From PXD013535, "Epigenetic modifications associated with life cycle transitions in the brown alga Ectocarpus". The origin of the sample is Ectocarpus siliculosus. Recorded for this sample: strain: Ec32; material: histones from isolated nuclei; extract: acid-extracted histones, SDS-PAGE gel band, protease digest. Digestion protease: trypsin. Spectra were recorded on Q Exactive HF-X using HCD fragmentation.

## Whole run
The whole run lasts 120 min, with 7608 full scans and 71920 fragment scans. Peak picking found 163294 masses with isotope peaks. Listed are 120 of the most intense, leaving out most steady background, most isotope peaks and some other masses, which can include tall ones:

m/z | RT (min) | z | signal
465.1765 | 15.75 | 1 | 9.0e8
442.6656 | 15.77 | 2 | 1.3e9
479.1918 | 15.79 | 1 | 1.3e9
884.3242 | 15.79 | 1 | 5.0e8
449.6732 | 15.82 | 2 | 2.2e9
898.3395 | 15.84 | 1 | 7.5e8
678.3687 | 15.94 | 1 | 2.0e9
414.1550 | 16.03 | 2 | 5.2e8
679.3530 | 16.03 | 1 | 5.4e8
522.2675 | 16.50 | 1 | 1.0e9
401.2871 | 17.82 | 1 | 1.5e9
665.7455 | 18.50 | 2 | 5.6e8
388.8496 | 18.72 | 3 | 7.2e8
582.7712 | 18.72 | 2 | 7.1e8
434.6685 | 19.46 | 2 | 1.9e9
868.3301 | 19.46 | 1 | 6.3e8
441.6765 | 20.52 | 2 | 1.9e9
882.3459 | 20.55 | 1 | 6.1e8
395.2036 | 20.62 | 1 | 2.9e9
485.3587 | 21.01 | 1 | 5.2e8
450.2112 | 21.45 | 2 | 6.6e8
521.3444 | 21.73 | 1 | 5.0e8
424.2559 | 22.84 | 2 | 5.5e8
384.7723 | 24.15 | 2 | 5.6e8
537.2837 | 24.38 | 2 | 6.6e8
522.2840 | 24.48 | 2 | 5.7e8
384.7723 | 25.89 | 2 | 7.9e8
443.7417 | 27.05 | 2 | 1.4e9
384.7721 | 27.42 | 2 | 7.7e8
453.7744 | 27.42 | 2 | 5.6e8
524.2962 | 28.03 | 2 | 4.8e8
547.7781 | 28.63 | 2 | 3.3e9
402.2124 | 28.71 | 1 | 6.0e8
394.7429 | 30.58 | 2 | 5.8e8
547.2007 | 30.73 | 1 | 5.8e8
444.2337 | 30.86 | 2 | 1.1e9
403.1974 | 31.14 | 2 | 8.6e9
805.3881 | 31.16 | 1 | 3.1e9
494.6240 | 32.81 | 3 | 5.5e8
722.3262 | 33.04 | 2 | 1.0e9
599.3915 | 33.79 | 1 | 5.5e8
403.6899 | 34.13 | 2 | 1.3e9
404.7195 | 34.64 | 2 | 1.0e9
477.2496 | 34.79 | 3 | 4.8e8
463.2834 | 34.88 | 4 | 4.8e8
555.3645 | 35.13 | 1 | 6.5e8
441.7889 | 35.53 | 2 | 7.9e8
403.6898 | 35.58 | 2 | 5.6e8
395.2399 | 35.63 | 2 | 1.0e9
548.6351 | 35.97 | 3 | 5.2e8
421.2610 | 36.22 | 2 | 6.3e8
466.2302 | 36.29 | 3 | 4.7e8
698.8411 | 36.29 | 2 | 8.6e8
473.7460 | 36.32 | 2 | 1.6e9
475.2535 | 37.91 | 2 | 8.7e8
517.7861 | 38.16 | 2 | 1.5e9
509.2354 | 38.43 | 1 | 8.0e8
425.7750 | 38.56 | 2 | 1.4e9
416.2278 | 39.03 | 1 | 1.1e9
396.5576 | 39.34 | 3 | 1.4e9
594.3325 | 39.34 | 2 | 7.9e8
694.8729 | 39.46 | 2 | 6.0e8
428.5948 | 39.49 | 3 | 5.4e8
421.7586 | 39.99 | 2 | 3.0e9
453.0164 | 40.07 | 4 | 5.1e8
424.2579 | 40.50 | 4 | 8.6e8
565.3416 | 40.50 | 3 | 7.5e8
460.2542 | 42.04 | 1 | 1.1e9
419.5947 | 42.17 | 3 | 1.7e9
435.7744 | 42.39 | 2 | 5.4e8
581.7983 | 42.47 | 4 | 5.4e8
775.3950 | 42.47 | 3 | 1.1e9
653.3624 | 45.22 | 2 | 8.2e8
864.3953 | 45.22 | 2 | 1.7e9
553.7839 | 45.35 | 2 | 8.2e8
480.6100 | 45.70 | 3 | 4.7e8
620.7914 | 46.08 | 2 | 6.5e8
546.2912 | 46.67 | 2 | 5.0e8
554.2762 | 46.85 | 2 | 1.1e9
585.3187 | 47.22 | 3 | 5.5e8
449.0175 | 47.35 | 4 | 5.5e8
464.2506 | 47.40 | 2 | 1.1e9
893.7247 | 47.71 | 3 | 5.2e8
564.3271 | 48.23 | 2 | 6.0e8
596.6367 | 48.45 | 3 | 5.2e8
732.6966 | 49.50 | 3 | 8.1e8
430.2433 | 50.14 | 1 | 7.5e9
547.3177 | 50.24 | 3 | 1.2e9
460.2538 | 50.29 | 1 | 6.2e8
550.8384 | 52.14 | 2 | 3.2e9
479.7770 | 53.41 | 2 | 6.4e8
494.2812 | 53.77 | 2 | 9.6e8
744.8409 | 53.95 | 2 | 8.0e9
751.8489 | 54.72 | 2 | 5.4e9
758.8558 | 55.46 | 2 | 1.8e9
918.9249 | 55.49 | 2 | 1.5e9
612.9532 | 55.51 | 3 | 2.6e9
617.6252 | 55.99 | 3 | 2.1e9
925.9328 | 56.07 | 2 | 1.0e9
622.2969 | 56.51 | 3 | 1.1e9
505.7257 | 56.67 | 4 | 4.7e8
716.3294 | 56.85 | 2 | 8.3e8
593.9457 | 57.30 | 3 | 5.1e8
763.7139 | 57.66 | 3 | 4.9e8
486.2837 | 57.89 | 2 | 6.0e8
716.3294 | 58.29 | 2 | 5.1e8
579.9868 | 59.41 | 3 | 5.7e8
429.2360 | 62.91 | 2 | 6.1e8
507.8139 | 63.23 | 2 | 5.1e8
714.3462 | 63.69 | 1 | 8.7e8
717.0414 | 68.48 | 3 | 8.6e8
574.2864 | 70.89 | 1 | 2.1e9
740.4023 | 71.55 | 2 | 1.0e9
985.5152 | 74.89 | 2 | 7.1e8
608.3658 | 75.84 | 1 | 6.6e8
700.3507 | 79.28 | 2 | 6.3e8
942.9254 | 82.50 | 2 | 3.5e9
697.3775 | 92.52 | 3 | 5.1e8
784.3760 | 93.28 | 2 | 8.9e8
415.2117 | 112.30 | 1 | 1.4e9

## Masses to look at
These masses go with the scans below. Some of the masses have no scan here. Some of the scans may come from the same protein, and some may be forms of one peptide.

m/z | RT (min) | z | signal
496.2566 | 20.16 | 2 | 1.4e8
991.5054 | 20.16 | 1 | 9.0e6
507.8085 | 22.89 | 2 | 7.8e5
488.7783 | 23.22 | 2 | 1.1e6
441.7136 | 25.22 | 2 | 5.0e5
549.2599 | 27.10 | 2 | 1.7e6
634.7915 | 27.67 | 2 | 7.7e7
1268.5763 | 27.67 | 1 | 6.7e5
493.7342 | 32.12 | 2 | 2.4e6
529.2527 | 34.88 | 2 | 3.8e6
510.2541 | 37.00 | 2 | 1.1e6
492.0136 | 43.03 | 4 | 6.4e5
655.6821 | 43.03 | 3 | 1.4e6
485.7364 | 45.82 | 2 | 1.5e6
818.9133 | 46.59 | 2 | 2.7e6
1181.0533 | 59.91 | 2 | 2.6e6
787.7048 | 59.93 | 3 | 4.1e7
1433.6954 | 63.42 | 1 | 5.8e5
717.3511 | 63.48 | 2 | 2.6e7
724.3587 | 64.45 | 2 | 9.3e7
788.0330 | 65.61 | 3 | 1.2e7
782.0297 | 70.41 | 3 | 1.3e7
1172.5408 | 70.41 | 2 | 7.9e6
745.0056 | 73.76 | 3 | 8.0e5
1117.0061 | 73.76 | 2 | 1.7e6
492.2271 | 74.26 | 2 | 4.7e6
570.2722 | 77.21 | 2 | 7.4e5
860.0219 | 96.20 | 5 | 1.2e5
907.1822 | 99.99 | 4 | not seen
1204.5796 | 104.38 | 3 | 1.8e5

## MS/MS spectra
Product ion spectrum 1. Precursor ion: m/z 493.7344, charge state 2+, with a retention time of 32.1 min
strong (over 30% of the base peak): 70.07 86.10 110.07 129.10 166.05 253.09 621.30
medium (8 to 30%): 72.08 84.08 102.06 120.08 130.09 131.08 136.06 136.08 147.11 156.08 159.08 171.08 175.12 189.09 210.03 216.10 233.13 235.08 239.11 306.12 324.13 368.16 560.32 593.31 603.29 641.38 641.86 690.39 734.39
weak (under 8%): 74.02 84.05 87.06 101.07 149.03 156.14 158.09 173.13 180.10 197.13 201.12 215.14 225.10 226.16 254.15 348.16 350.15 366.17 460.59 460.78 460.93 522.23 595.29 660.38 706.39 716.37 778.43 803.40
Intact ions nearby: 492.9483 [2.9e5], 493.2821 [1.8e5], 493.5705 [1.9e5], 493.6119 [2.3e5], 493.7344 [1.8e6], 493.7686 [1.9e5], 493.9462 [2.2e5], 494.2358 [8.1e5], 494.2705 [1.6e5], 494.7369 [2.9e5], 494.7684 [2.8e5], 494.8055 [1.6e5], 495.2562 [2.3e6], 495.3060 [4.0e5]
Peak annotations:
y2	253.09
y1	166.05
immonium L/I	86.10
immonium P	70.07
immonium H	110.07
b6	621.30
immonium V	72.08
y2-CH4SO	189.09
b3	368.16
b2	239.11
y2-H2O	235.08
b7	734.39
b6-H2O	603.29
a6	593.31
immonium E	102.06
y3	366.17
b5	522.23
b7-H2O	716.37
y3-H2O	348.16
internal PGV	254.15
a7	706.39
immonium E-H2O	84.05
b3-H2O	350.15
internal LS	201.12
b8-H2O	803.40
internal LS-CO	173.13
Potential peptides:
* HTEPGVLSM(ox) [firm, 99%]
From: Peptidyl-prolyl cis-trans isomerase (Esi_0014_0052, D8LET8)

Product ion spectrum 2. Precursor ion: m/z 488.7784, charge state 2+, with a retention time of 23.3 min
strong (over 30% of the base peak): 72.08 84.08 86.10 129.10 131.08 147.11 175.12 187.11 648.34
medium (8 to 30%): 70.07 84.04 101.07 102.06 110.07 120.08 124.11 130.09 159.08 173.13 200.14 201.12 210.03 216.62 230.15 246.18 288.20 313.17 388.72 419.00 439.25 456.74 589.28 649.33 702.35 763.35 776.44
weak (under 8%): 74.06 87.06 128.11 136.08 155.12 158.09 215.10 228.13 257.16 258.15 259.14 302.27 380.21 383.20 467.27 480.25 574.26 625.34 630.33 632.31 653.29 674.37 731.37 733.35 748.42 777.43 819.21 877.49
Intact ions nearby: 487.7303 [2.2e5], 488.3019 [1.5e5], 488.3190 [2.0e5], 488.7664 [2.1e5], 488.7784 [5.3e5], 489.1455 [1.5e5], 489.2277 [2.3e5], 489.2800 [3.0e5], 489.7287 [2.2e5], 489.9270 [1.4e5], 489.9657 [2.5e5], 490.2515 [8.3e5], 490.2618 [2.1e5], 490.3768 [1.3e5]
Peak annotations:
y1-H2O	129.10
y1	147.11
immonium V	72.08
immonium K-NH3	84.08
y6	648.34
y8²⁺	439.25
a2	173.13
y1-NH3	130.09
y7²⁺	388.72
b2	201.12
y7	776.44
y2	246.18
y7-NH3²⁺	380.21
b7	731.37
b5²⁺	259.14
immonium T	74.06
y6-H2O	630.33
b6	632.31
y8	877.49
Potential peptides:
* VTKGMDVVK [firm, 99%]
From: Peptidyl-prolyl cis-trans isomerase (Esi_0014_0052, D8LET8)

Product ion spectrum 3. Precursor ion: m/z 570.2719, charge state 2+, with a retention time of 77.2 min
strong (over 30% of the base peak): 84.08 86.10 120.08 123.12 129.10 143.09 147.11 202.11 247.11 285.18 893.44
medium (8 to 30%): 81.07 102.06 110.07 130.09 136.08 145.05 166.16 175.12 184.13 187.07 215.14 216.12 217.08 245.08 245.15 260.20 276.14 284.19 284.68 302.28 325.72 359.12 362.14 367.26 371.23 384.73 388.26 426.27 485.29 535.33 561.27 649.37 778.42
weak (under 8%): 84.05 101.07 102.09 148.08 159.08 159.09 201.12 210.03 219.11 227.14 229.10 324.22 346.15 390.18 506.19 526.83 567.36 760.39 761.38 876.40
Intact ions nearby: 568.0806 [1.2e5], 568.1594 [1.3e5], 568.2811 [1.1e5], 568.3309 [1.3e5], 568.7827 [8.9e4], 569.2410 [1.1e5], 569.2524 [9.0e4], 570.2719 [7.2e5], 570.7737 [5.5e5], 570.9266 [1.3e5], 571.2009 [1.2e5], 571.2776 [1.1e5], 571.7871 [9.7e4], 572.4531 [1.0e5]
Peak annotations:
immonium F	120.08
immonium L/I	86.10
b2	247.11
y1	147.11
immonium K-NH3	84.08
y7	893.44
y1-H2O	129.10
y2	260.20
y5	649.37
b3	362.14
y1-NH3	130.09
y4	535.33
y6	778.42
y3-NH3	371.23
immonium E	102.06
y3	388.26
p-H2O²⁺	561.27
internal DEN	359.12
y7-NH3	876.40
immonium E-H2O	84.05
a2	219.11
internal NFQ	390.18
a1	148.08
y6-H2O	760.39
internal DENF	506.19
y6-NH3	761.38
b2-H2O	229.10
immonium Q	101.07
Potential peptides:
* (fo)-FADENFQLK [good, 85%]
From: Peptidyl-prolyl cis-trans isomerase (Esi_0014_0052, D8LET8)

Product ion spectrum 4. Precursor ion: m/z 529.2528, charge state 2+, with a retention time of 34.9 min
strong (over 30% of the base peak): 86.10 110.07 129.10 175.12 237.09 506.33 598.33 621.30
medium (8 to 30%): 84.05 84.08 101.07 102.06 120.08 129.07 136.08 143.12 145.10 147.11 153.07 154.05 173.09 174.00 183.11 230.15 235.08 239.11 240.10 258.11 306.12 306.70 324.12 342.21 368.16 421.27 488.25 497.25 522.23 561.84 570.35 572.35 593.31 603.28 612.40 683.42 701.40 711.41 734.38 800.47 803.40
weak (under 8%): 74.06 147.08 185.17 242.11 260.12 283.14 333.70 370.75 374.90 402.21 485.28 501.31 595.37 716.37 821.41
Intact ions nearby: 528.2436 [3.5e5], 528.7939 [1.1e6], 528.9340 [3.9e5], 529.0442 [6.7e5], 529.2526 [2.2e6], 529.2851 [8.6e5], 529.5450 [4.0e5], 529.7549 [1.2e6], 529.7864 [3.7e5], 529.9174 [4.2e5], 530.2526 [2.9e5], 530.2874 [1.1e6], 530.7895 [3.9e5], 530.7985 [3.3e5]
Compared with scan 1, this peptide measures about 71.04 Da heavier. Recurring here: that scan's b2, b3, b5, b6 and b7. Shifted by that mass: scan 1's y1 to 237.09 (y2 here), y2 to 324.12 (y3 here).
Peak annotations:
immonium L/I	86.10
b6	621.30
immonium H	110.07
y2	237.09
immonium E-H2O	84.05
y3	324.12
y2-CH4SO	173.09
b2	239.11
b8-H2O	803.40
b7	734.38
b3	368.16
immonium E	102.06
b5	522.23
p-CH4SO²⁺	497.25
a6	593.31
y3-CH4SO	260.12
b7-H2O	716.37
b8-H2O²⁺	402.21
b8	821.41
immonium T	74.06
Potential peptides:
* HTEPGVLSM(ox)A [firm, 99%]
From: Peptidyl-prolyl cis-trans isomerase (Esi_0014_0052, D8LET8)

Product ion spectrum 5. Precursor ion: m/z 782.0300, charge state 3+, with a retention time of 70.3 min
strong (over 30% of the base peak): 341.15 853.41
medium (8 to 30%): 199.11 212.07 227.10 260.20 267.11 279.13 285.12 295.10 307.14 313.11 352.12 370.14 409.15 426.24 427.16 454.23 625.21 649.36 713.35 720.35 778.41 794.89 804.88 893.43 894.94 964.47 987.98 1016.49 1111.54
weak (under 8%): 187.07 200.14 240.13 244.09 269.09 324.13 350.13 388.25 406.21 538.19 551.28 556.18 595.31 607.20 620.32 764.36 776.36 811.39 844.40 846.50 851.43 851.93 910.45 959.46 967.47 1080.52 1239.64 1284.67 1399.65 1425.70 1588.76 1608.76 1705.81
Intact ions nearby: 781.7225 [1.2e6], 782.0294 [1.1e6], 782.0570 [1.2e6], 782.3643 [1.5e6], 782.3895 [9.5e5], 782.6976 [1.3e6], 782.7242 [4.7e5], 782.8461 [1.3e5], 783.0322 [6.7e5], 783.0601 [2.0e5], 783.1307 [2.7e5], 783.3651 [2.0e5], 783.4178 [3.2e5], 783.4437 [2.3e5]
Against scan 3, this peptide measures about 1204.54 Da heavier. The peaks in common include scan 3's y2, y3, y5, y6 and y7.
Peak annotations:
b4-H2O	295.10
b5-H2O	352.12
y9	1111.54
y13²⁺	794.89
y8	964.47
y18²⁺	1016.49
b4	313.11
y15²⁺	894.94
y17²⁺	987.98
y7	893.43
b5	370.14
y6	778.41
b6	427.16
a4	285.12
y2	260.20
b3	212.07
y12²⁺	713.35
b6-H2O	409.15
y5	649.36
y16²⁺	959.46
y12	1425.70
y14²⁺ isotope	851.93
b7-H2O	538.19
internal EN	244.09
y10²⁺	620.32
y10	1239.64
y14²⁺	851.43
y3	388.25
y13	1588.76
internal GE	187.07
p-NH3³⁺	776.36
Potential peptides:
* GN(-nh3)GTGGESIYGEKFADENFQLK [fair, 70%]
From: Peptidyl-prolyl cis-trans isomerase (Esi_0014_0052, D8LET8), if the peptide is right

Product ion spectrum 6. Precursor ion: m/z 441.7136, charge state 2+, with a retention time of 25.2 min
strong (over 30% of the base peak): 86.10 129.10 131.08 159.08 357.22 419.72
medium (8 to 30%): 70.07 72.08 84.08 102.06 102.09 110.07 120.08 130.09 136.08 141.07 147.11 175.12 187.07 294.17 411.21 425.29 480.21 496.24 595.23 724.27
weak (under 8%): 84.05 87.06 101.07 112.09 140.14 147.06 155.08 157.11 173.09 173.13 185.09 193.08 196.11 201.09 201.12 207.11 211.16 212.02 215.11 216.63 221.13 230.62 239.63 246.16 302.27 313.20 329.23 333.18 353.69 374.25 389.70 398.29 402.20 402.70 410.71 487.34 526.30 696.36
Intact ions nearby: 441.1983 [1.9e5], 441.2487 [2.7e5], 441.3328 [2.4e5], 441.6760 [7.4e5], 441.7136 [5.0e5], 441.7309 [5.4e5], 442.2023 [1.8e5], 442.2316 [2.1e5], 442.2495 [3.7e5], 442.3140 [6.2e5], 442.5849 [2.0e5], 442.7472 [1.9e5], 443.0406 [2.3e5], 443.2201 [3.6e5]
Peak annotations:
a2	159.08
y1-H2O	129.10
immonium L/I	86.10
immonium Y	136.08
immonium K-NH3	84.08
y1	147.11
immonium E	102.06
b2	187.07
y4	496.24
y1-NH3	130.09
y6	696.36
y3	333.18
immonium E-H2O	84.05
Potential peptides:
* GESIYGEK [tentative, 55%]
From: Peptidyl-prolyl cis-trans isomerase (Esi_0014_0052, D8LET8), if the peptide is right

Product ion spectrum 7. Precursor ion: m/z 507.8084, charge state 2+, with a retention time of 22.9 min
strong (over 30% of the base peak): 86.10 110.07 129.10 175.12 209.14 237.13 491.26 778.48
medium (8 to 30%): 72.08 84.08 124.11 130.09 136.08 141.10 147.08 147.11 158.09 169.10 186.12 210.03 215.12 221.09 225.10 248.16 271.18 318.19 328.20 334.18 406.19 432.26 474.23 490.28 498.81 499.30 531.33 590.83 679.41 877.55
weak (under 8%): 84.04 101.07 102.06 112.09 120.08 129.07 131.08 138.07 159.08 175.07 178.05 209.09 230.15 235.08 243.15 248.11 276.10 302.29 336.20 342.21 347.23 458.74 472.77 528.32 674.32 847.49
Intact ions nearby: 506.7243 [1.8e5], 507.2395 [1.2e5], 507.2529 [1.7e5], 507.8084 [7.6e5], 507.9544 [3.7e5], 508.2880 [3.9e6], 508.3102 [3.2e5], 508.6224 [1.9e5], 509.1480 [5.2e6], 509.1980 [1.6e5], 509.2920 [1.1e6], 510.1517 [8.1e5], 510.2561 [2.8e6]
Peak annotations:
a2	209.14
b2	237.13
immonium H	110.07
y1-H2O	129.10
y7	778.48
y1	147.11
immonium K-NH3	84.08
y2	248.16
y1-NH3	130.09
immonium V	72.08
y6	679.41
b3-H2O	318.19
y8	877.55
internal VFGK	432.26
immonium F	120.08
y3	347.23
y2-H2O	230.15
b3	336.20
Potential peptides:
* HVVFGKVTK [firm, 99%]
From: Peptidyl-prolyl cis-trans isomerase (Esi_0014_0052, D8LET8)

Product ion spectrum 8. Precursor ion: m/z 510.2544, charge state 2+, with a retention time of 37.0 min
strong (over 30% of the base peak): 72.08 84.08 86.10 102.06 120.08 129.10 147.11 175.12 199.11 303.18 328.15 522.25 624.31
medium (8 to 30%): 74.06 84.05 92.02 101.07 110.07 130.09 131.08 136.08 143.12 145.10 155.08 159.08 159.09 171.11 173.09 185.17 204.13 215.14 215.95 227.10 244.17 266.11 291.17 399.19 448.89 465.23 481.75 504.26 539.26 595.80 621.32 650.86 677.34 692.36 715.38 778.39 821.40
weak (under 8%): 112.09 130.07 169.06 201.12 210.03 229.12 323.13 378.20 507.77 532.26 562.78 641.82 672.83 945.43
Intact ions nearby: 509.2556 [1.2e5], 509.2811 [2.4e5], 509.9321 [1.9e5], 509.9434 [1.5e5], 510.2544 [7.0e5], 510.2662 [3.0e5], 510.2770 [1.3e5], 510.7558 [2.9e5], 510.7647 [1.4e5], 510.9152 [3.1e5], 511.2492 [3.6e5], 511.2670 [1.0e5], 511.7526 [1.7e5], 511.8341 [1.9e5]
Peak annotations:
y1-H2O	129.10
y6	522.25
b2	199.11
immonium V	72.08
b3	328.15
immonium K-NH3	84.08
y1	147.11
immonium E	102.06
b4	399.19
y7	621.32
y1-NH3	130.09
a2	171.11
y8	692.36
immonium E-H2O	84.05
y2	204.13
y5	465.23
y3	291.17
y9	821.40
y4	378.20
Potential peptides:
* (fo)-AVEAVGSSSGK [good, 90%]
From: Peptidyl-prolyl cis-trans isomerase (Esi_0014_0052, D8LET8)

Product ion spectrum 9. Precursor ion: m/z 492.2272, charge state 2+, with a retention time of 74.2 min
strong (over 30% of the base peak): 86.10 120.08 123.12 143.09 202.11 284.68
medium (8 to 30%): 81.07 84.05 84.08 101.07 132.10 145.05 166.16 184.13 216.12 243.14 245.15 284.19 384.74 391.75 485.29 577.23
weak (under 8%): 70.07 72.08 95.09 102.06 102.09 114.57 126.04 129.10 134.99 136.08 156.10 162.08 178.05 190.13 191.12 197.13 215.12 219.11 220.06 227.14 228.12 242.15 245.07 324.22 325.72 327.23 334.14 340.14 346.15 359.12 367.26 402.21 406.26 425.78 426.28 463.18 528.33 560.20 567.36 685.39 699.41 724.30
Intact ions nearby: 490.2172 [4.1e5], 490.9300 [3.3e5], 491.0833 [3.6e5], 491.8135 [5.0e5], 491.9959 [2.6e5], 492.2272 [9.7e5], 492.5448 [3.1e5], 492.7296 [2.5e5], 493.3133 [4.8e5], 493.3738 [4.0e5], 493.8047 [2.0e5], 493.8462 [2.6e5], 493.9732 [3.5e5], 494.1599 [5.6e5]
Peak annotations:
immonium F	120.08
immonium L/I	86.10
y1	132.10
immonium E-H2O	84.05
immonium Q	101.07
y2-NH3	243.14
b5	577.23
internal DEN	359.12
a2	191.12
b3	334.14
y2-H2O	242.15
b2	219.11
b4	463.18
b6	724.30
b5-NH3	560.20
immonium E	102.06
Potential peptides:
* FADENFQL [good, 85%]
From: Peptidyl-prolyl cis-trans isomerase (Esi_0014_0052, D8LET8)

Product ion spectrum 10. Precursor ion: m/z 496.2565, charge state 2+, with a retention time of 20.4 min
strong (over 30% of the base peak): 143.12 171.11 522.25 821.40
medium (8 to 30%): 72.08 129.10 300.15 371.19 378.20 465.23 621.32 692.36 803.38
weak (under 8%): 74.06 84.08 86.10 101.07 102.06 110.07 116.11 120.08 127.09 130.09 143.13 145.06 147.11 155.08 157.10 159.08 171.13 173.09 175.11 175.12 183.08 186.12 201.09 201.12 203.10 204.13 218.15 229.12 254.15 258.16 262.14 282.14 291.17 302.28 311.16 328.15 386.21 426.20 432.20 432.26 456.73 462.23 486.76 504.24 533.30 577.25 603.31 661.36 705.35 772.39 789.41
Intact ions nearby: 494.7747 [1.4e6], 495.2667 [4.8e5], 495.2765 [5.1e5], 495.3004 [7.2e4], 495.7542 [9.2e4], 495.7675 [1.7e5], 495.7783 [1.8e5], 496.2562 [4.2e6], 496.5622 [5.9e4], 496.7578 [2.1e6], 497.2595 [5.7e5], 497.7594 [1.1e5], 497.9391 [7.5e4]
Against scan 8, this peptide measures about 28.00 Da lighter. Recurring here: scan 8's y2, y3, y4, y5, y6, y7, y8 and y9. Shifted by that mass: scan 8's b2 to 171.11, b3 to 300.15, b4 to 371.19.
Peak annotations:
a2	143.12
b2	171.11
y6	522.25
y9	821.40
y8	692.36
y7	621.32
immonium V	72.08
b3	300.15
y1-H2O	129.10
b4	371.19
y5	465.23
y4	378.20
y9-H2O	803.38
y3	291.17
internal EA	201.09
y2	204.13
b3-H2O	282.14
y1-NH3	130.09
y1	147.11
immonium E	102.06
immonium K-NH3	84.08
y7²⁺	311.16
internal EA-CO	173.09
internal EA-H2O	183.08
internal VE-CO	201.12
internal VE	229.12
y6-H2O	504.24
internal VG	157.10
y7-H2O	603.31
internal GS	145.06
y2-H2O	186.12
Potential peptides:
* AVEAVGSSSGK [firm, 99%]
From: Peptidyl-prolyl cis-trans isomerase (Esi_0014_0052, D8LET8)

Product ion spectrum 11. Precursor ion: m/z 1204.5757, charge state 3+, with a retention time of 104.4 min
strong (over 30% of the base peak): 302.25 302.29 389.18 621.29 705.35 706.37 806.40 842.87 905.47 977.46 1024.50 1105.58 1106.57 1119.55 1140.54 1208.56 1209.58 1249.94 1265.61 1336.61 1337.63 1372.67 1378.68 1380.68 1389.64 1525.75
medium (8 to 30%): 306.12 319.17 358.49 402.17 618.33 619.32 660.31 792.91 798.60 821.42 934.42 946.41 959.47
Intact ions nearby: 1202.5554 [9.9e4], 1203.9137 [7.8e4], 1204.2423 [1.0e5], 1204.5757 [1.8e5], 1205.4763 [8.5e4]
Peak annotations:
b13	1265.61
y7	806.40
y8	905.47
y13	1525.75
y12	1378.68
b12	1208.56
y6	705.35
b6	621.29
b14	1336.61
y10	1105.58
b14-NH3²⁺	660.31
y3	319.17
b8	821.42
y5	618.33
Potential peptides:
* HTEPGVLSMANAGANTNGSQFFLC(cam)TVVTSWLDGK via the M+2 peak [fair, 70%]
* HTEPGVLSMANAGANTN(deam)GSQFFLC(cam)TVVTSWLDGK via the M+1 peak [speculative, 15%]
The extra dalton could be deamidation or an isotope peak.
From: Peptidyl-prolyl cis-trans isomerase (Esi_0014_0052, D8LET8)

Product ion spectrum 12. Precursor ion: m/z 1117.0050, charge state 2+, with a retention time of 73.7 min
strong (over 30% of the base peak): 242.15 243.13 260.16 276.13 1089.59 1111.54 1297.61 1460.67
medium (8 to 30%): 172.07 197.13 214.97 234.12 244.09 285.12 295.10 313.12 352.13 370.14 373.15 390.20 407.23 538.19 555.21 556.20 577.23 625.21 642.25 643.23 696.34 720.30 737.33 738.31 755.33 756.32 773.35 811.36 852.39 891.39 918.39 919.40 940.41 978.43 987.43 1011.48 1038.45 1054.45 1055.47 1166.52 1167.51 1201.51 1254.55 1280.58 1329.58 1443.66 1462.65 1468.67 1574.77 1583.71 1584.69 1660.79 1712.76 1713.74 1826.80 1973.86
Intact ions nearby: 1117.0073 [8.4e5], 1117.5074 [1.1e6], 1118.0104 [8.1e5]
Against scan 9, this peptide measures about 1249.56 Da heavier. Shifted by that mass: that scan's b2 to 1468.67 (b15 here), b3 to 1583.71 (b16 here), b4 to 1712.76 (b17 here), b5 to 1826.80 (b18 here), b6 to 1973.86 (b19 here).
Peak annotations:
y2-H2O	242.15
y2-NH3	243.13
y2	260.16
y12	1460.67
internal FQ	276.13
y11	1297.61
y9	1111.54
y14	1660.79
b7-H2O	555.21
b18	1826.80
b16	1583.71
b7-NH3	556.20
internal EN	244.09
b9-H2O	755.33
b9-NH3	756.32
b15	1468.67
y3	407.23
b8-H2O	642.25
b19	1973.86
b10-H2O isotope	919.40
b10-H2O	918.39
b17	1712.76
b8-NH3	643.23
y3-NH3	390.20
y12-NH3	1443.66
b2	172.07
y11-NH3	1280.58
b4-NH3	313.12
b19²⁺	987.43
b5-NH3	370.14
b19-H2O²⁺	978.43
b9	773.35
Potential peptides:
* GNGTGGESIYGEKFADENFQL [firm, 99%]
From: Peptidyl-prolyl cis-trans isomerase (Esi_0014_0052, D8LET8)

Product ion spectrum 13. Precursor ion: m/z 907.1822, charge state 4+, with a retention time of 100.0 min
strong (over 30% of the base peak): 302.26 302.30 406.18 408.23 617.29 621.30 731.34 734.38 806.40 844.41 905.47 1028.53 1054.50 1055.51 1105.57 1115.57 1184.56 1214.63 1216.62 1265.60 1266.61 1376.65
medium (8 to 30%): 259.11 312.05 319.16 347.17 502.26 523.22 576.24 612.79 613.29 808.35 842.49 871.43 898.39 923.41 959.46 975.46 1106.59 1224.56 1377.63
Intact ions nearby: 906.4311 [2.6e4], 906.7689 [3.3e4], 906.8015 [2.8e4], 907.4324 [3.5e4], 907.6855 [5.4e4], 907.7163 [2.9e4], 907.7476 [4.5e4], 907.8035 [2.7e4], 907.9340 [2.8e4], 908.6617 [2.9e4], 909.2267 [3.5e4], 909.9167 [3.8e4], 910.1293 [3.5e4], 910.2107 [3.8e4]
Peak annotations:
y8	905.47
y7	806.40
y10	1105.57
b7	734.38
y11 isotope	1266.61
y11	1265.60
b6	621.30
b12	1224.56
b12²⁺	612.79
y3	319.16
Potential peptides:
* HTEPGVLSM(ox)ANAGANTNGSQFFLC(cam)TVVTSWLDGK [tentative, 60%]
From: Peptidyl-prolyl cis-trans isomerase (Esi_0014_0052, D8LET8), if the peptide is right

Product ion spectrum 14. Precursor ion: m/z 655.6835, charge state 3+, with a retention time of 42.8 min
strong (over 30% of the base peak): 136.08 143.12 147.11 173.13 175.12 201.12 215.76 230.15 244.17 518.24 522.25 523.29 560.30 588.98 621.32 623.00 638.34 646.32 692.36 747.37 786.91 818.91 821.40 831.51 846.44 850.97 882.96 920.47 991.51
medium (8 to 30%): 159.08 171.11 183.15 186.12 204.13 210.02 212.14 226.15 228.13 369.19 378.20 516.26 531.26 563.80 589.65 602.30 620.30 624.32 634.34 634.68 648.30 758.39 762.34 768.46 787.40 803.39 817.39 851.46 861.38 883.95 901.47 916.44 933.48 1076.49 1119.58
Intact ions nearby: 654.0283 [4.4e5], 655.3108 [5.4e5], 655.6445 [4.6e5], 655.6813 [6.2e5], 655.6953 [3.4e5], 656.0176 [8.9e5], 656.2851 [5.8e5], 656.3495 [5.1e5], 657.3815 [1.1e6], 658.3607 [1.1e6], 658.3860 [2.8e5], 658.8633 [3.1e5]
Compared with scan 10, the neutral mass is about 973.53 Da heavier. The peaks in common include that scan's y1, y2, y4, y6, y7, y8 and y9.
Peak annotations:
y9	821.40
y6	522.25
y8	692.36
y11	991.51
y7	621.32
y17²⁺	818.91
y10	920.47
y18²⁺	882.96
a2	173.13
y1	147.11
b8	846.44
y18³⁺	588.98
b10²⁺	523.29
b7	747.37
internal TK	230.15
y18-CH4SO²⁺	850.97
y12²⁺	560.30
b2	201.12
internal AV-CO	143.12
y17-CH4SO²⁺	786.91
internal AV	171.11
y2	204.13
y19²⁺	933.48
b5-NH3	516.26
internal AVG	228.13
y9-H2O	803.39
b6	648.30
y4	378.20
internal TK-H2O	212.14
y2-H2O	186.12
Potential peptides:
* VTKGM(ox)DVVKAVEAVGSSSGK [firm, 99%]
From: Peptidyl-prolyl cis-trans isomerase (Esi_0014_0052, D8LET8)

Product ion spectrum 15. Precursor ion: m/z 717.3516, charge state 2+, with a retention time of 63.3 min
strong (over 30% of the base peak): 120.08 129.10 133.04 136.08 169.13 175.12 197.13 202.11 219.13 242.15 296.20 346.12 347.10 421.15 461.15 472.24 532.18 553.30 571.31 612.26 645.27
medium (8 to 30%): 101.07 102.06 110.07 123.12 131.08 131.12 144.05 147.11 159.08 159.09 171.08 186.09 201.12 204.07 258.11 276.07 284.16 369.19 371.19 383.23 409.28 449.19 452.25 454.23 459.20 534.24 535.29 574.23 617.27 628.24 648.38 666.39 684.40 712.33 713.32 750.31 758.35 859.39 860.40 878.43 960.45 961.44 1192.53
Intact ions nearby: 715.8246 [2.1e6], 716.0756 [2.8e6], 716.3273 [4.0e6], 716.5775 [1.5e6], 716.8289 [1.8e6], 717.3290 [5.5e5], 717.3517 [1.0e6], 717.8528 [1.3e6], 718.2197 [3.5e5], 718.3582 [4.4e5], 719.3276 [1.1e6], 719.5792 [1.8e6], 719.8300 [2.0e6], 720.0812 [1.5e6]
Peak annotations:
b6-H2O	553.30
b6	571.31
y2	219.13
b5	472.24
immonium C(cam)	133.04
immonium Q	101.07
b5-H2O	454.23
b7-H2O	666.39
b3-H2O	258.11
y7	750.31
b7	684.40
b2-H2O	171.08
y2-H2O	201.12
Potential peptides:
* TSSPVVIADC(cam)GQIS [good, 90%]
From: Peptidyl-prolyl cis-trans isomerase (Esi_0014_0052, D8LET8)

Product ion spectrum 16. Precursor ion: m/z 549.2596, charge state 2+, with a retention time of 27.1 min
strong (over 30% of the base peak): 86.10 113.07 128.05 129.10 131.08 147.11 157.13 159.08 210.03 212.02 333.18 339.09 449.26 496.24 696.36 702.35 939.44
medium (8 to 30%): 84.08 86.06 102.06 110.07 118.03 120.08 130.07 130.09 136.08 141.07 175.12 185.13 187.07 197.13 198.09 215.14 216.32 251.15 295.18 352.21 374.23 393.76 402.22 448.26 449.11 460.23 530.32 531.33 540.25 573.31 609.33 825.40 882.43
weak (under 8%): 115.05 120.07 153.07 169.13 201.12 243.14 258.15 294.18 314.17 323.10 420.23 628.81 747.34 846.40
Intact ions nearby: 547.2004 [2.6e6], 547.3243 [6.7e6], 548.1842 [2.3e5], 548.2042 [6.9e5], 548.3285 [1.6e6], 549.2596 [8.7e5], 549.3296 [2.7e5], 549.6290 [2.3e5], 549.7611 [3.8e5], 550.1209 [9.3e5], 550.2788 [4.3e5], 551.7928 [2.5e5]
Peak annotations:
a2	131.08
b2	159.08
y9	939.44
y1-H2O	129.10
y4	496.24
y6	696.36
immonium L/I	86.10
y1	147.11
y3	333.18
immonium K-NH3	84.08
immonium E	102.06
y1-NH3	130.09
b2-H2O	141.07
b3-H2O	198.09
p-H2O²⁺	540.25
y5	609.33
y8	882.43
immonium Y	136.08
y7	825.40
b8-H2O	747.34
y2-H2O	258.15
Potential peptides:
* GTGGESIYGEK [firm, 99%]
From: Peptidyl-prolyl cis-trans isomerase (Esi_0014_0052, D8LET8)

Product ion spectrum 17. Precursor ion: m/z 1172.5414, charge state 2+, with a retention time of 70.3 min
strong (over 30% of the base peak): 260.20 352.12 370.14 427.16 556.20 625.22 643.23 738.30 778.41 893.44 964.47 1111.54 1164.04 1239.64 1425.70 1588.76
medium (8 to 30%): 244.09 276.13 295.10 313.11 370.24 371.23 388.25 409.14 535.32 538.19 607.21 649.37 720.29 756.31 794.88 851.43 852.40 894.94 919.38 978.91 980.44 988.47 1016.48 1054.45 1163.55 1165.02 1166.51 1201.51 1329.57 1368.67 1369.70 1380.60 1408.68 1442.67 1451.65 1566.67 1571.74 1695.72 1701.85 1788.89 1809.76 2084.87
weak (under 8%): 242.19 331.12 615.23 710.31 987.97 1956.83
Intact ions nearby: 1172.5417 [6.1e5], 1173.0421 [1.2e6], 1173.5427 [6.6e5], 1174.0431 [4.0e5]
Against scan 3, the neutral mass is about 1204.54 Da heavier. The peaks in common include that scan's y2, y3, y4, y5, y6 and y7. Shifted by that mass: scan 3's b2 to 1451.65 (b15 here), b3 to 1566.67 (b16 here).
Peak annotations:
b8-H2O	625.22
b7	556.20
y12	1425.70
y13	1588.76
b9-H2O	738.30
b6	427.16
y9	1111.54
b8	643.23
p-NH3²⁺	1164.04
y6	778.41
b5	370.14
y2	260.20
y10	1239.64
y8	964.47
y7	893.44
b5-H2O	352.12
b4	313.11
y15²⁺	894.94
b16	1566.67
y5	649.37
y3	388.25
y13²⁺	794.88
b7-H2O	538.19
y4	535.32
b14	1380.60
b18	1809.76
b9	756.31
b15	1451.65
y15	1788.89
internal EN	244.09
y3-NH3	371.23
y18²⁺	1016.48
y3-H2O	370.24
b19²⁺	978.91
y11	1368.67
b10	919.38
y14	1701.85
y13-NH3	1571.74
y17²⁺ isotope	988.47
b4-H2O	295.10
b6-H2O	409.14
b20	2084.87
b17	1695.72
y12-NH3	1408.68
y14²⁺	851.43
internal FQ	276.13
internal GGES	331.12
b19	1956.83
y2-H2O	242.19
a8	615.23
y17²⁺	987.97
Potential peptides:
* GN(-nh3)GTGGESIYGEKFADENFQLK [fair, 70%]
From: Peptidyl-prolyl cis-trans isomerase (Esi_0014_0052, D8LET8), if the peptide is right

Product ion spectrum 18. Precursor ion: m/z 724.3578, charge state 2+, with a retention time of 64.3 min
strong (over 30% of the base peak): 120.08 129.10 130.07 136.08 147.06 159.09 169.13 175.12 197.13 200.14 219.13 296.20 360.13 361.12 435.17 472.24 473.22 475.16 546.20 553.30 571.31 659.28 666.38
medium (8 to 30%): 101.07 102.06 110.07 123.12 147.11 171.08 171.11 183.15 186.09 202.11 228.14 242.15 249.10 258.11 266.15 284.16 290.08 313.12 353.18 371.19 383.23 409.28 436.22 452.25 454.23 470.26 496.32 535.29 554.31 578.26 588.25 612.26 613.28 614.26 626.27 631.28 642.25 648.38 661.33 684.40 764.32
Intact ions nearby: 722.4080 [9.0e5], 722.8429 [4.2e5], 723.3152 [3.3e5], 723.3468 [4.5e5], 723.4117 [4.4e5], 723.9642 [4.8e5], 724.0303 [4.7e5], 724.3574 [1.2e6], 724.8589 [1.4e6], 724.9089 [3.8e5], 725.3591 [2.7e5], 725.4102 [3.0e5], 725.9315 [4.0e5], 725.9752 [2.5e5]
Peak annotations:
y2	219.13
b6-H2O	553.30
b6	571.31
b5	472.24
b7-H2O	666.38
b7	684.40
b3-H2O	258.11
b5-H2O	454.23
y7	764.32
immonium Q	101.07
b2-H2O	171.08
y5	578.26
Potential peptides:
* TSSPVVIADC(pam)GQIS [tentative, 40%]
From: Peptidyl-prolyl cis-trans isomerase (Esi_0014_0052, D8LET8), if the peptide is right

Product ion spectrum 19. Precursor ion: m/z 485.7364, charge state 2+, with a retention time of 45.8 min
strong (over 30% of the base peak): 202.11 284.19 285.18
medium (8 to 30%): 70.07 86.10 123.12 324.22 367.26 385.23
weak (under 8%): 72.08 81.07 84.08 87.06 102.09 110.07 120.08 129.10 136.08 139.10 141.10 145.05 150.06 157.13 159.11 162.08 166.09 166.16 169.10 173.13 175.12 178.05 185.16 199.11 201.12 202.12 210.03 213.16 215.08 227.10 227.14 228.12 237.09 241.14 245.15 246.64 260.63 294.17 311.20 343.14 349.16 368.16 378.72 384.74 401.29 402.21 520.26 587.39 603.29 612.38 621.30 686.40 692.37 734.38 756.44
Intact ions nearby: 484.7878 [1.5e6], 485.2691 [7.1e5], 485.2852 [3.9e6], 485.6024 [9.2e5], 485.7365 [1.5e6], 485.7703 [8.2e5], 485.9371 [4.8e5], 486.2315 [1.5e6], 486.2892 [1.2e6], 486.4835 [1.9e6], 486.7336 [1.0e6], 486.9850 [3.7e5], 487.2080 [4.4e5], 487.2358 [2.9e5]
Peak annotations:
immonium L/I	86.10
immonium P	70.07
y2	237.09
immonium V	72.08
y1	150.06
b6	621.30
immonium H	110.07
b3	368.16
b7	734.38
b6-H2O	603.29
b8-H2O²⁺	402.21
Potential peptides:
* HTEPGVLSM [tentative, 40%]
From: Peptidyl-prolyl cis-trans isomerase (Esi_0014_0052, D8LET8), if the peptide is right

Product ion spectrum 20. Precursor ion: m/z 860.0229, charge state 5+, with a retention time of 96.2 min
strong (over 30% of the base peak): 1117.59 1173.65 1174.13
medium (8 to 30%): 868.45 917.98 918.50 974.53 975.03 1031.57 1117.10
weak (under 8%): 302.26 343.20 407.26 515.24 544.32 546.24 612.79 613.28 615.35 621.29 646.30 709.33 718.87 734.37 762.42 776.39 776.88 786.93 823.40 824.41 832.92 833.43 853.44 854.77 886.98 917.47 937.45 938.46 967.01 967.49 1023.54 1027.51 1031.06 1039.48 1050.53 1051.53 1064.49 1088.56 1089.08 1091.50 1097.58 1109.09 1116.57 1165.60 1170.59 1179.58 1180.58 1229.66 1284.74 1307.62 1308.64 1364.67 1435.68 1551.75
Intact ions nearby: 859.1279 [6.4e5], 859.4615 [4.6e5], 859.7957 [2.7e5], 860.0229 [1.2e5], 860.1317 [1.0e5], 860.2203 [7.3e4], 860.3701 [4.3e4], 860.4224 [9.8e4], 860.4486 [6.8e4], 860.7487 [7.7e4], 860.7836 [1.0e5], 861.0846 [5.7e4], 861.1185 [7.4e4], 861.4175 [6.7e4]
Peak annotations:
y17²⁺	967.01
y18²⁺	1023.54
b6	621.29
y19-NH3²⁺	1088.56
b7	734.37
b12²⁺	612.79
b10	1039.48
y16²⁺	886.98
y14²⁺	786.93
y20²⁺	1170.59
Potential peptides:
* HTEPGVLSM(ox)ANAGANTN(deam)GSQFFLC(cam)TVVTSWLDGKHVVFGK via the M+2 peak [tentative, 40%]
* HTEPGVLSM(ox)ANAGAN(deam)TNGSQFFLC(cam)TVVTSWLDGKHVVFGK via the M+2 peak [speculative, 10%]
* HTEPGVLSM(ox)ANAGANTNGSQFFLC(cam)TVVTSWLDGKHVVFGK via the M+3 peak [speculative, 5%]
The extra dalton could be deamidation or an isotope peak.
From: Peptidyl-prolyl cis-trans isomerase (Esi_0014_0052, D8LET8), if the peptide is right

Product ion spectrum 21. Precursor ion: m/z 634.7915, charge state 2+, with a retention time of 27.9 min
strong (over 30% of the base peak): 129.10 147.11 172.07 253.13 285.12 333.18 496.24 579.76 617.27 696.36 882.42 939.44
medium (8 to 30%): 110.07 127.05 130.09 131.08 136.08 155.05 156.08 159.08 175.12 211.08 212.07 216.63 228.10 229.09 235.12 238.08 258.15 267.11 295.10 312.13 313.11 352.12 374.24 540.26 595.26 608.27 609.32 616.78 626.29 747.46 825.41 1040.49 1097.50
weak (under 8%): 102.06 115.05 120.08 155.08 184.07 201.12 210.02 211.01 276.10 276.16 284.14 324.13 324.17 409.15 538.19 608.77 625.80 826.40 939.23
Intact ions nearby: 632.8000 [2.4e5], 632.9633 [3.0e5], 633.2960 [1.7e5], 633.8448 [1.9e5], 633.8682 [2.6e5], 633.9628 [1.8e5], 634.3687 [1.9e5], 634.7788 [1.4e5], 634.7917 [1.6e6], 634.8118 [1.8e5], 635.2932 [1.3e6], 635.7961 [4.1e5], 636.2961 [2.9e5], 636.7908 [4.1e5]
Against scan 16, this peptide measures about 171.06 Da heavier. Shared peaks include scan 16's y1, y3, y4, y5, y6, y7, y8 and y9.
Peak annotations:
y9	939.44
y4	496.24
y8	882.42
y3	333.18
b2	172.07
y1-H2O	129.10
y6	696.36
y1	147.11
internal GT-CO	131.08
b2-NH3	155.05
internal GT	159.08
b3	229.09
y10	1040.49
y11	1097.50
b3-H2O	211.08
y7	825.41
y11-H2O²⁺	540.26
b3-NH3	212.07
y1-NH3	130.09
b4-H2O	312.13
b4-NH3	313.11
immonium Y	136.08
y5	609.32
y2-H2O	258.15
y2	276.16
immonium E	102.06
internal SI	201.12
internal GG	115.05
Potential peptides:
* GNGTGGESIYGEK [firm, 99%]
From: Peptidyl-prolyl cis-trans isomerase (Esi_0014_0052, D8LET8)

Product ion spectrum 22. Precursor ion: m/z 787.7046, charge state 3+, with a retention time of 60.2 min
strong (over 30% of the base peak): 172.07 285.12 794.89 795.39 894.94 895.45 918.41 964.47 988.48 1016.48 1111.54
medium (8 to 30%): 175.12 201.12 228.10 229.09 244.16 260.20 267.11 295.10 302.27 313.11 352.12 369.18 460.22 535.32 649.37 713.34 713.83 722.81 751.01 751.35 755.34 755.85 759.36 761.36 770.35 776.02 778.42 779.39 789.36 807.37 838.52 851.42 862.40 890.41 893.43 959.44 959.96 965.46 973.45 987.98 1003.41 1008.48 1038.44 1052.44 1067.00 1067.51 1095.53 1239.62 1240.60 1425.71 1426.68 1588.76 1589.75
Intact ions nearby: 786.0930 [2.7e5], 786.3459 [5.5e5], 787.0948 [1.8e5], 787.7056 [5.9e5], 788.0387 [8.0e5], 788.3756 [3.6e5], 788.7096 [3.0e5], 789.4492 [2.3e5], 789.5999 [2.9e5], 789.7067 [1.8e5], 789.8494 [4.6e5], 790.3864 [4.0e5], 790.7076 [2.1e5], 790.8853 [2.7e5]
Relative to scan 12, the neutral mass is about 128.10 Da heavier. The peaks in common include that scan's b2. Moved by the same mass: scan 12's y3 to 535.32 (y4 here), y9 to 1239.62 (y10 here), y11 to 1425.71 (y12 here), y12 to 1588.76 (y13 here).
Peak annotations:
y18²⁺	1016.48
y13²⁺ isotope	795.39
y9	1111.54
y8	964.47
b2	172.07
y15²⁺ isotope	895.45
y13²⁺	794.89
y17²⁺ isotope	988.48
y15²⁺	894.94
y6	778.42
y20²⁺	1095.53
y17²⁺	987.98
y7	893.43
y12	1425.71
y12²⁺	713.34
y13	1588.76
b3	229.09
b4-NH3	313.11
y2	260.20
b9-H2O	755.34
y10	1239.62
y14²⁺	851.42
y19²⁺	1067.00
y4	535.32
y5	649.37
internal SI	201.12
Potential peptides:
* GNGTGGESIYGEKFADENFQLK [firm, 99%]
From: Peptidyl-prolyl cis-trans isomerase (Esi_0014_0052, D8LET8)

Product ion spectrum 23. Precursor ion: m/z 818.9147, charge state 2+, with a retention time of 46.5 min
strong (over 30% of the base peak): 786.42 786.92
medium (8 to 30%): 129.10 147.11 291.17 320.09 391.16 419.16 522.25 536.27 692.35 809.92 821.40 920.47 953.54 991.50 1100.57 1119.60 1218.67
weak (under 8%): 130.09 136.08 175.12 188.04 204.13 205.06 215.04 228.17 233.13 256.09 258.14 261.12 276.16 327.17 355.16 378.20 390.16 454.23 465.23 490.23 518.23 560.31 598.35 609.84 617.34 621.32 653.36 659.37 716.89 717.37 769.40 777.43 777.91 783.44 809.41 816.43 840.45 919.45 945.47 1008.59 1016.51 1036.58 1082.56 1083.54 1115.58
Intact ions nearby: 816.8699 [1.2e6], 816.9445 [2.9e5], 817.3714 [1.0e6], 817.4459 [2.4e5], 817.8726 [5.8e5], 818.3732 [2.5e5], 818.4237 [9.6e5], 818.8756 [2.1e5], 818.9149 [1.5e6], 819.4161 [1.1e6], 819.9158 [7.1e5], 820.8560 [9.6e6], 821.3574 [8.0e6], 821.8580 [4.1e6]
Relative to scan 14, this peptide measures about 328.21 Da lighter. Shared peaks include that scan's y4, y6, y7, y8, y9, y10, y11 and y12²⁺. Shifted by that mass: that scan's b6 to 320.09 (b3 here), b7 to 419.16 (b4 here), b8 to 518.23 (b5 here).
Peak annotations:
p-CH4SO²⁺	786.92
y11	991.50
y12	1119.60
b3	320.09
b4	419.16
y6	522.25
y10	920.47
y1-H2O	129.10
a4	391.16
y13	1218.67
y9	821.40
p-H2O²⁺	809.92
y1	147.11
y8	692.35
y3	291.17
y2	204.13
b5	518.23
y12²⁺	560.31
b4-CH4SO	355.16
y7	621.32
a5	490.23
b5-CH4SO	454.23
y4	378.20
b2	205.06
b7-CH4SO	653.36
b8	816.43
y1-NH3	130.09
y5	465.23
y13²⁺	609.84
b10	1016.51
internal VK	228.17
b3-CH4SO	256.09
b11	1115.58
y15²⁺	716.89
y14²⁺	659.37
b9	945.47
Potential peptides:
* GM(ox)DVVKAVEAVGSSSGK [firm, 99%]
From: Peptidyl-prolyl cis-trans isomerase (Esi_0014_0052, D8LET8)

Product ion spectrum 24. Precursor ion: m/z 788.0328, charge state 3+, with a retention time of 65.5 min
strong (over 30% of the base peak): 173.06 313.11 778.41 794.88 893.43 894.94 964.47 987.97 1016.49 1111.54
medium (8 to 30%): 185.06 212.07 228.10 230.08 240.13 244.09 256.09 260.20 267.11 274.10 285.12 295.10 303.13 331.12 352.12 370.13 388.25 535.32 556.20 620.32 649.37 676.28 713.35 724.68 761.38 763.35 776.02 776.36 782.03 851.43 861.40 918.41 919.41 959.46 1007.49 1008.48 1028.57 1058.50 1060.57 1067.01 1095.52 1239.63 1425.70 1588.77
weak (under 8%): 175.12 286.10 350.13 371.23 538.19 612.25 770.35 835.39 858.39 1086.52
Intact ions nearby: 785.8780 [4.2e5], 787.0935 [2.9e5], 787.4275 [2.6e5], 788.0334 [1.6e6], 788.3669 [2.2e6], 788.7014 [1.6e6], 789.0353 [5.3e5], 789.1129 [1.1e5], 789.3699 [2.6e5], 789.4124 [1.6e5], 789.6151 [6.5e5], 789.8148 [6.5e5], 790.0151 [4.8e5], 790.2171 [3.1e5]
Compared with scan 22, this peptide measures about 0.98 Da heavier. Shared peaks include that scan's y13, y13²⁺, y14²⁺, y15²⁺, y17²⁺, y18²⁺, y19²⁺ and y20²⁺. Moved by the same mass: that scan's b2 to 173.06, b3 to 230.08.
Peak annotations:
y18²⁺	1016.49
b2	173.06
y13²⁺	794.88
y9	1111.54
y8	964.47
y15²⁺	894.94
y17²⁺	987.97
b4-H2O	313.11
y7	893.43
y6	778.41
y19²⁺	1067.01
y2	260.20
y12	1425.70
b4	331.12
y6-NH3	761.38
y20²⁺	1095.52
b3	230.08
y13	1588.77
y12²⁺	713.35
y16²⁺	959.46
y14²⁺	851.43
y5	649.37
y10	1239.63
y10²⁺	620.32
b5-H2O	370.13
a4	303.13
p-H2O³⁺	782.03
y3	388.25
internal N(deam)GT	274.10
y4	535.32
internal N(deam)GT-H2O	256.09
b7-H2O	556.20
y18-H2O²⁺	1007.49
y19-NH3²⁺	1058.50
b3-H2O	212.07
internal EN	244.09
internal YGE	350.13
y3-NH3	371.23
y20-H2O²⁺	1086.52
Potential peptides:
* GN(deam)GTGGESIYGEKFADENFQLK [good, 95%]
From: Peptidyl-prolyl cis-trans isomerase (Esi_0014_0052, D8LET8)

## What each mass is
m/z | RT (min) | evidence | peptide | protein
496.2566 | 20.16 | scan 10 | AVEAVGSSSGK | Peptidyl-prolyl cis-trans isomerase (D8LET8)
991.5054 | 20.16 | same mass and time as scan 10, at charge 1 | AVEAVGSSSGK | Peptidyl-prolyl cis-trans isomerase (D8LET8)
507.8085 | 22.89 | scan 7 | HVVFGKVTK | Peptidyl-prolyl cis-trans isomerase (D8LET8)
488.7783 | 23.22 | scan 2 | VTKGMDVVK | Peptidyl-prolyl cis-trans isomerase (D8LET8)
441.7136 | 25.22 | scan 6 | GESIYGEK (uncertain) | Peptidyl-prolyl cis-trans isomerase (D8LET8), if the peptide is right
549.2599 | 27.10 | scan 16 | GTGGESIYGEK | Peptidyl-prolyl cis-trans isomerase (D8LET8)
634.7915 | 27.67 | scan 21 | GNGTGGESIYGEK | Peptidyl-prolyl cis-trans isomerase (D8LET8)
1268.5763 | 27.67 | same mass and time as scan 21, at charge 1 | GNGTGGESIYGEK | Peptidyl-prolyl cis-trans isomerase (D8LET8)
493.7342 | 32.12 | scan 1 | HTEPGVLSM(ox) | Peptidyl-prolyl cis-trans isomerase (D8LET8)
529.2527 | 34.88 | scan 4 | HTEPGVLSM(ox)A | Peptidyl-prolyl cis-trans isomerase (D8LET8)
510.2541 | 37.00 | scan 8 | (fo)-AVEAVGSSSGK | Peptidyl-prolyl cis-trans isomerase (D8LET8)
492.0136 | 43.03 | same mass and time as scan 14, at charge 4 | VTKGM(ox)DVVKAVEAVGSSSGK | Peptidyl-prolyl cis-trans isomerase (D8LET8)
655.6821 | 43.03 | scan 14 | VTKGM(ox)DVVKAVEAVGSSSGK | Peptidyl-prolyl cis-trans isomerase (D8LET8)
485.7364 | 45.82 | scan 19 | HTEPGVLSM (only a guess) | Peptidyl-prolyl cis-trans isomerase (D8LET8), if the peptide is right
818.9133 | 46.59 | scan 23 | GM(ox)DVVKAVEAVGSSSGK | Peptidyl-prolyl cis-trans isomerase (D8LET8)
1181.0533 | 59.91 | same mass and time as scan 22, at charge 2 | GNGTGGESIYGEKFADENFQLK | Peptidyl-prolyl cis-trans isomerase (D8LET8)
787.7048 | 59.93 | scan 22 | GNGTGGESIYGEKFADENFQLK | Peptidyl-prolyl cis-trans isomerase (D8LET8)
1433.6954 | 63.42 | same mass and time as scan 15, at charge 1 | TSSPVVIADC(cam)GQIS | Peptidyl-prolyl cis-trans isomerase (D8LET8)
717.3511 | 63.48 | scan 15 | TSSPVVIADC(cam)GQIS | Peptidyl-prolyl cis-trans isomerase (D8LET8)
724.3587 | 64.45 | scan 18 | TSSPVVIADC(pam)GQIS (only a guess) | Peptidyl-prolyl cis-trans isomerase (D8LET8), if the peptide is right
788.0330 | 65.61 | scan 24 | GN(deam)GTGGESIYGEKFADENFQLK | Peptidyl-prolyl cis-trans isomerase (D8LET8)
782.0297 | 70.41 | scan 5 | GN(-nh3)GTGGESIYGEKFADENFQLK (uncertain) | Peptidyl-prolyl cis-trans isomerase (D8LET8), if the peptide is right
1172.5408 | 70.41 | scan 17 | GN(-nh3)GTGGESIYGEKFADENFQLK (uncertain) | Peptidyl-prolyl cis-trans isomerase (D8LET8), if the peptide is right
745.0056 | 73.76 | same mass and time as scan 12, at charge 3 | GNGTGGESIYGEKFADENFQL | Peptidyl-prolyl cis-trans isomerase (D8LET8)
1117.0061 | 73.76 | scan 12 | GNGTGGESIYGEKFADENFQL | Peptidyl-prolyl cis-trans isomerase (D8LET8)
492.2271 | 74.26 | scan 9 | FADENFQL | Peptidyl-prolyl cis-trans isomerase (D8LET8)
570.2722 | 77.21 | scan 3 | (fo)-FADENFQLK | Peptidyl-prolyl cis-trans isomerase (D8LET8)
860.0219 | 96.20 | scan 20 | HTEPGVLSM(ox)ANAGANTN(deam)GSQFFLC(cam)TVVTSWLDGKHVVFGK via the M+2 peak (only a guess) | Peptidyl-prolyl cis-trans isomerase (D8LET8), if the peptide is right
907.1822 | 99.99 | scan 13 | HTEPGVLSM(ox)ANAGANTNGSQFFLC(cam)TVVTSWLDGK (uncertain) | Peptidyl-prolyl cis-trans isomerase (D8LET8), if the peptide is right
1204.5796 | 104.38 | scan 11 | HTEPGVLSMANAGANTNGSQFFLC(cam)TVVTSWLDGK via the M+2 peak (uncertain) | Peptidyl-prolyl cis-trans isomerase (D8LET8)

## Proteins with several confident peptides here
- Scans 1, 2, 3, 4, 7, 8, 9, 10, 11, 12, 14, 15, 16, 21, 22, 23 and 24: 15 peptides of Peptidyl-prolyl cis-trans isomerase (Esi_0014_0052, D8LET8). These scans cover residues 77-172 of its 172 residues. Scans 5, 6, 13, 17, 18, 19 and 20 may belong here too.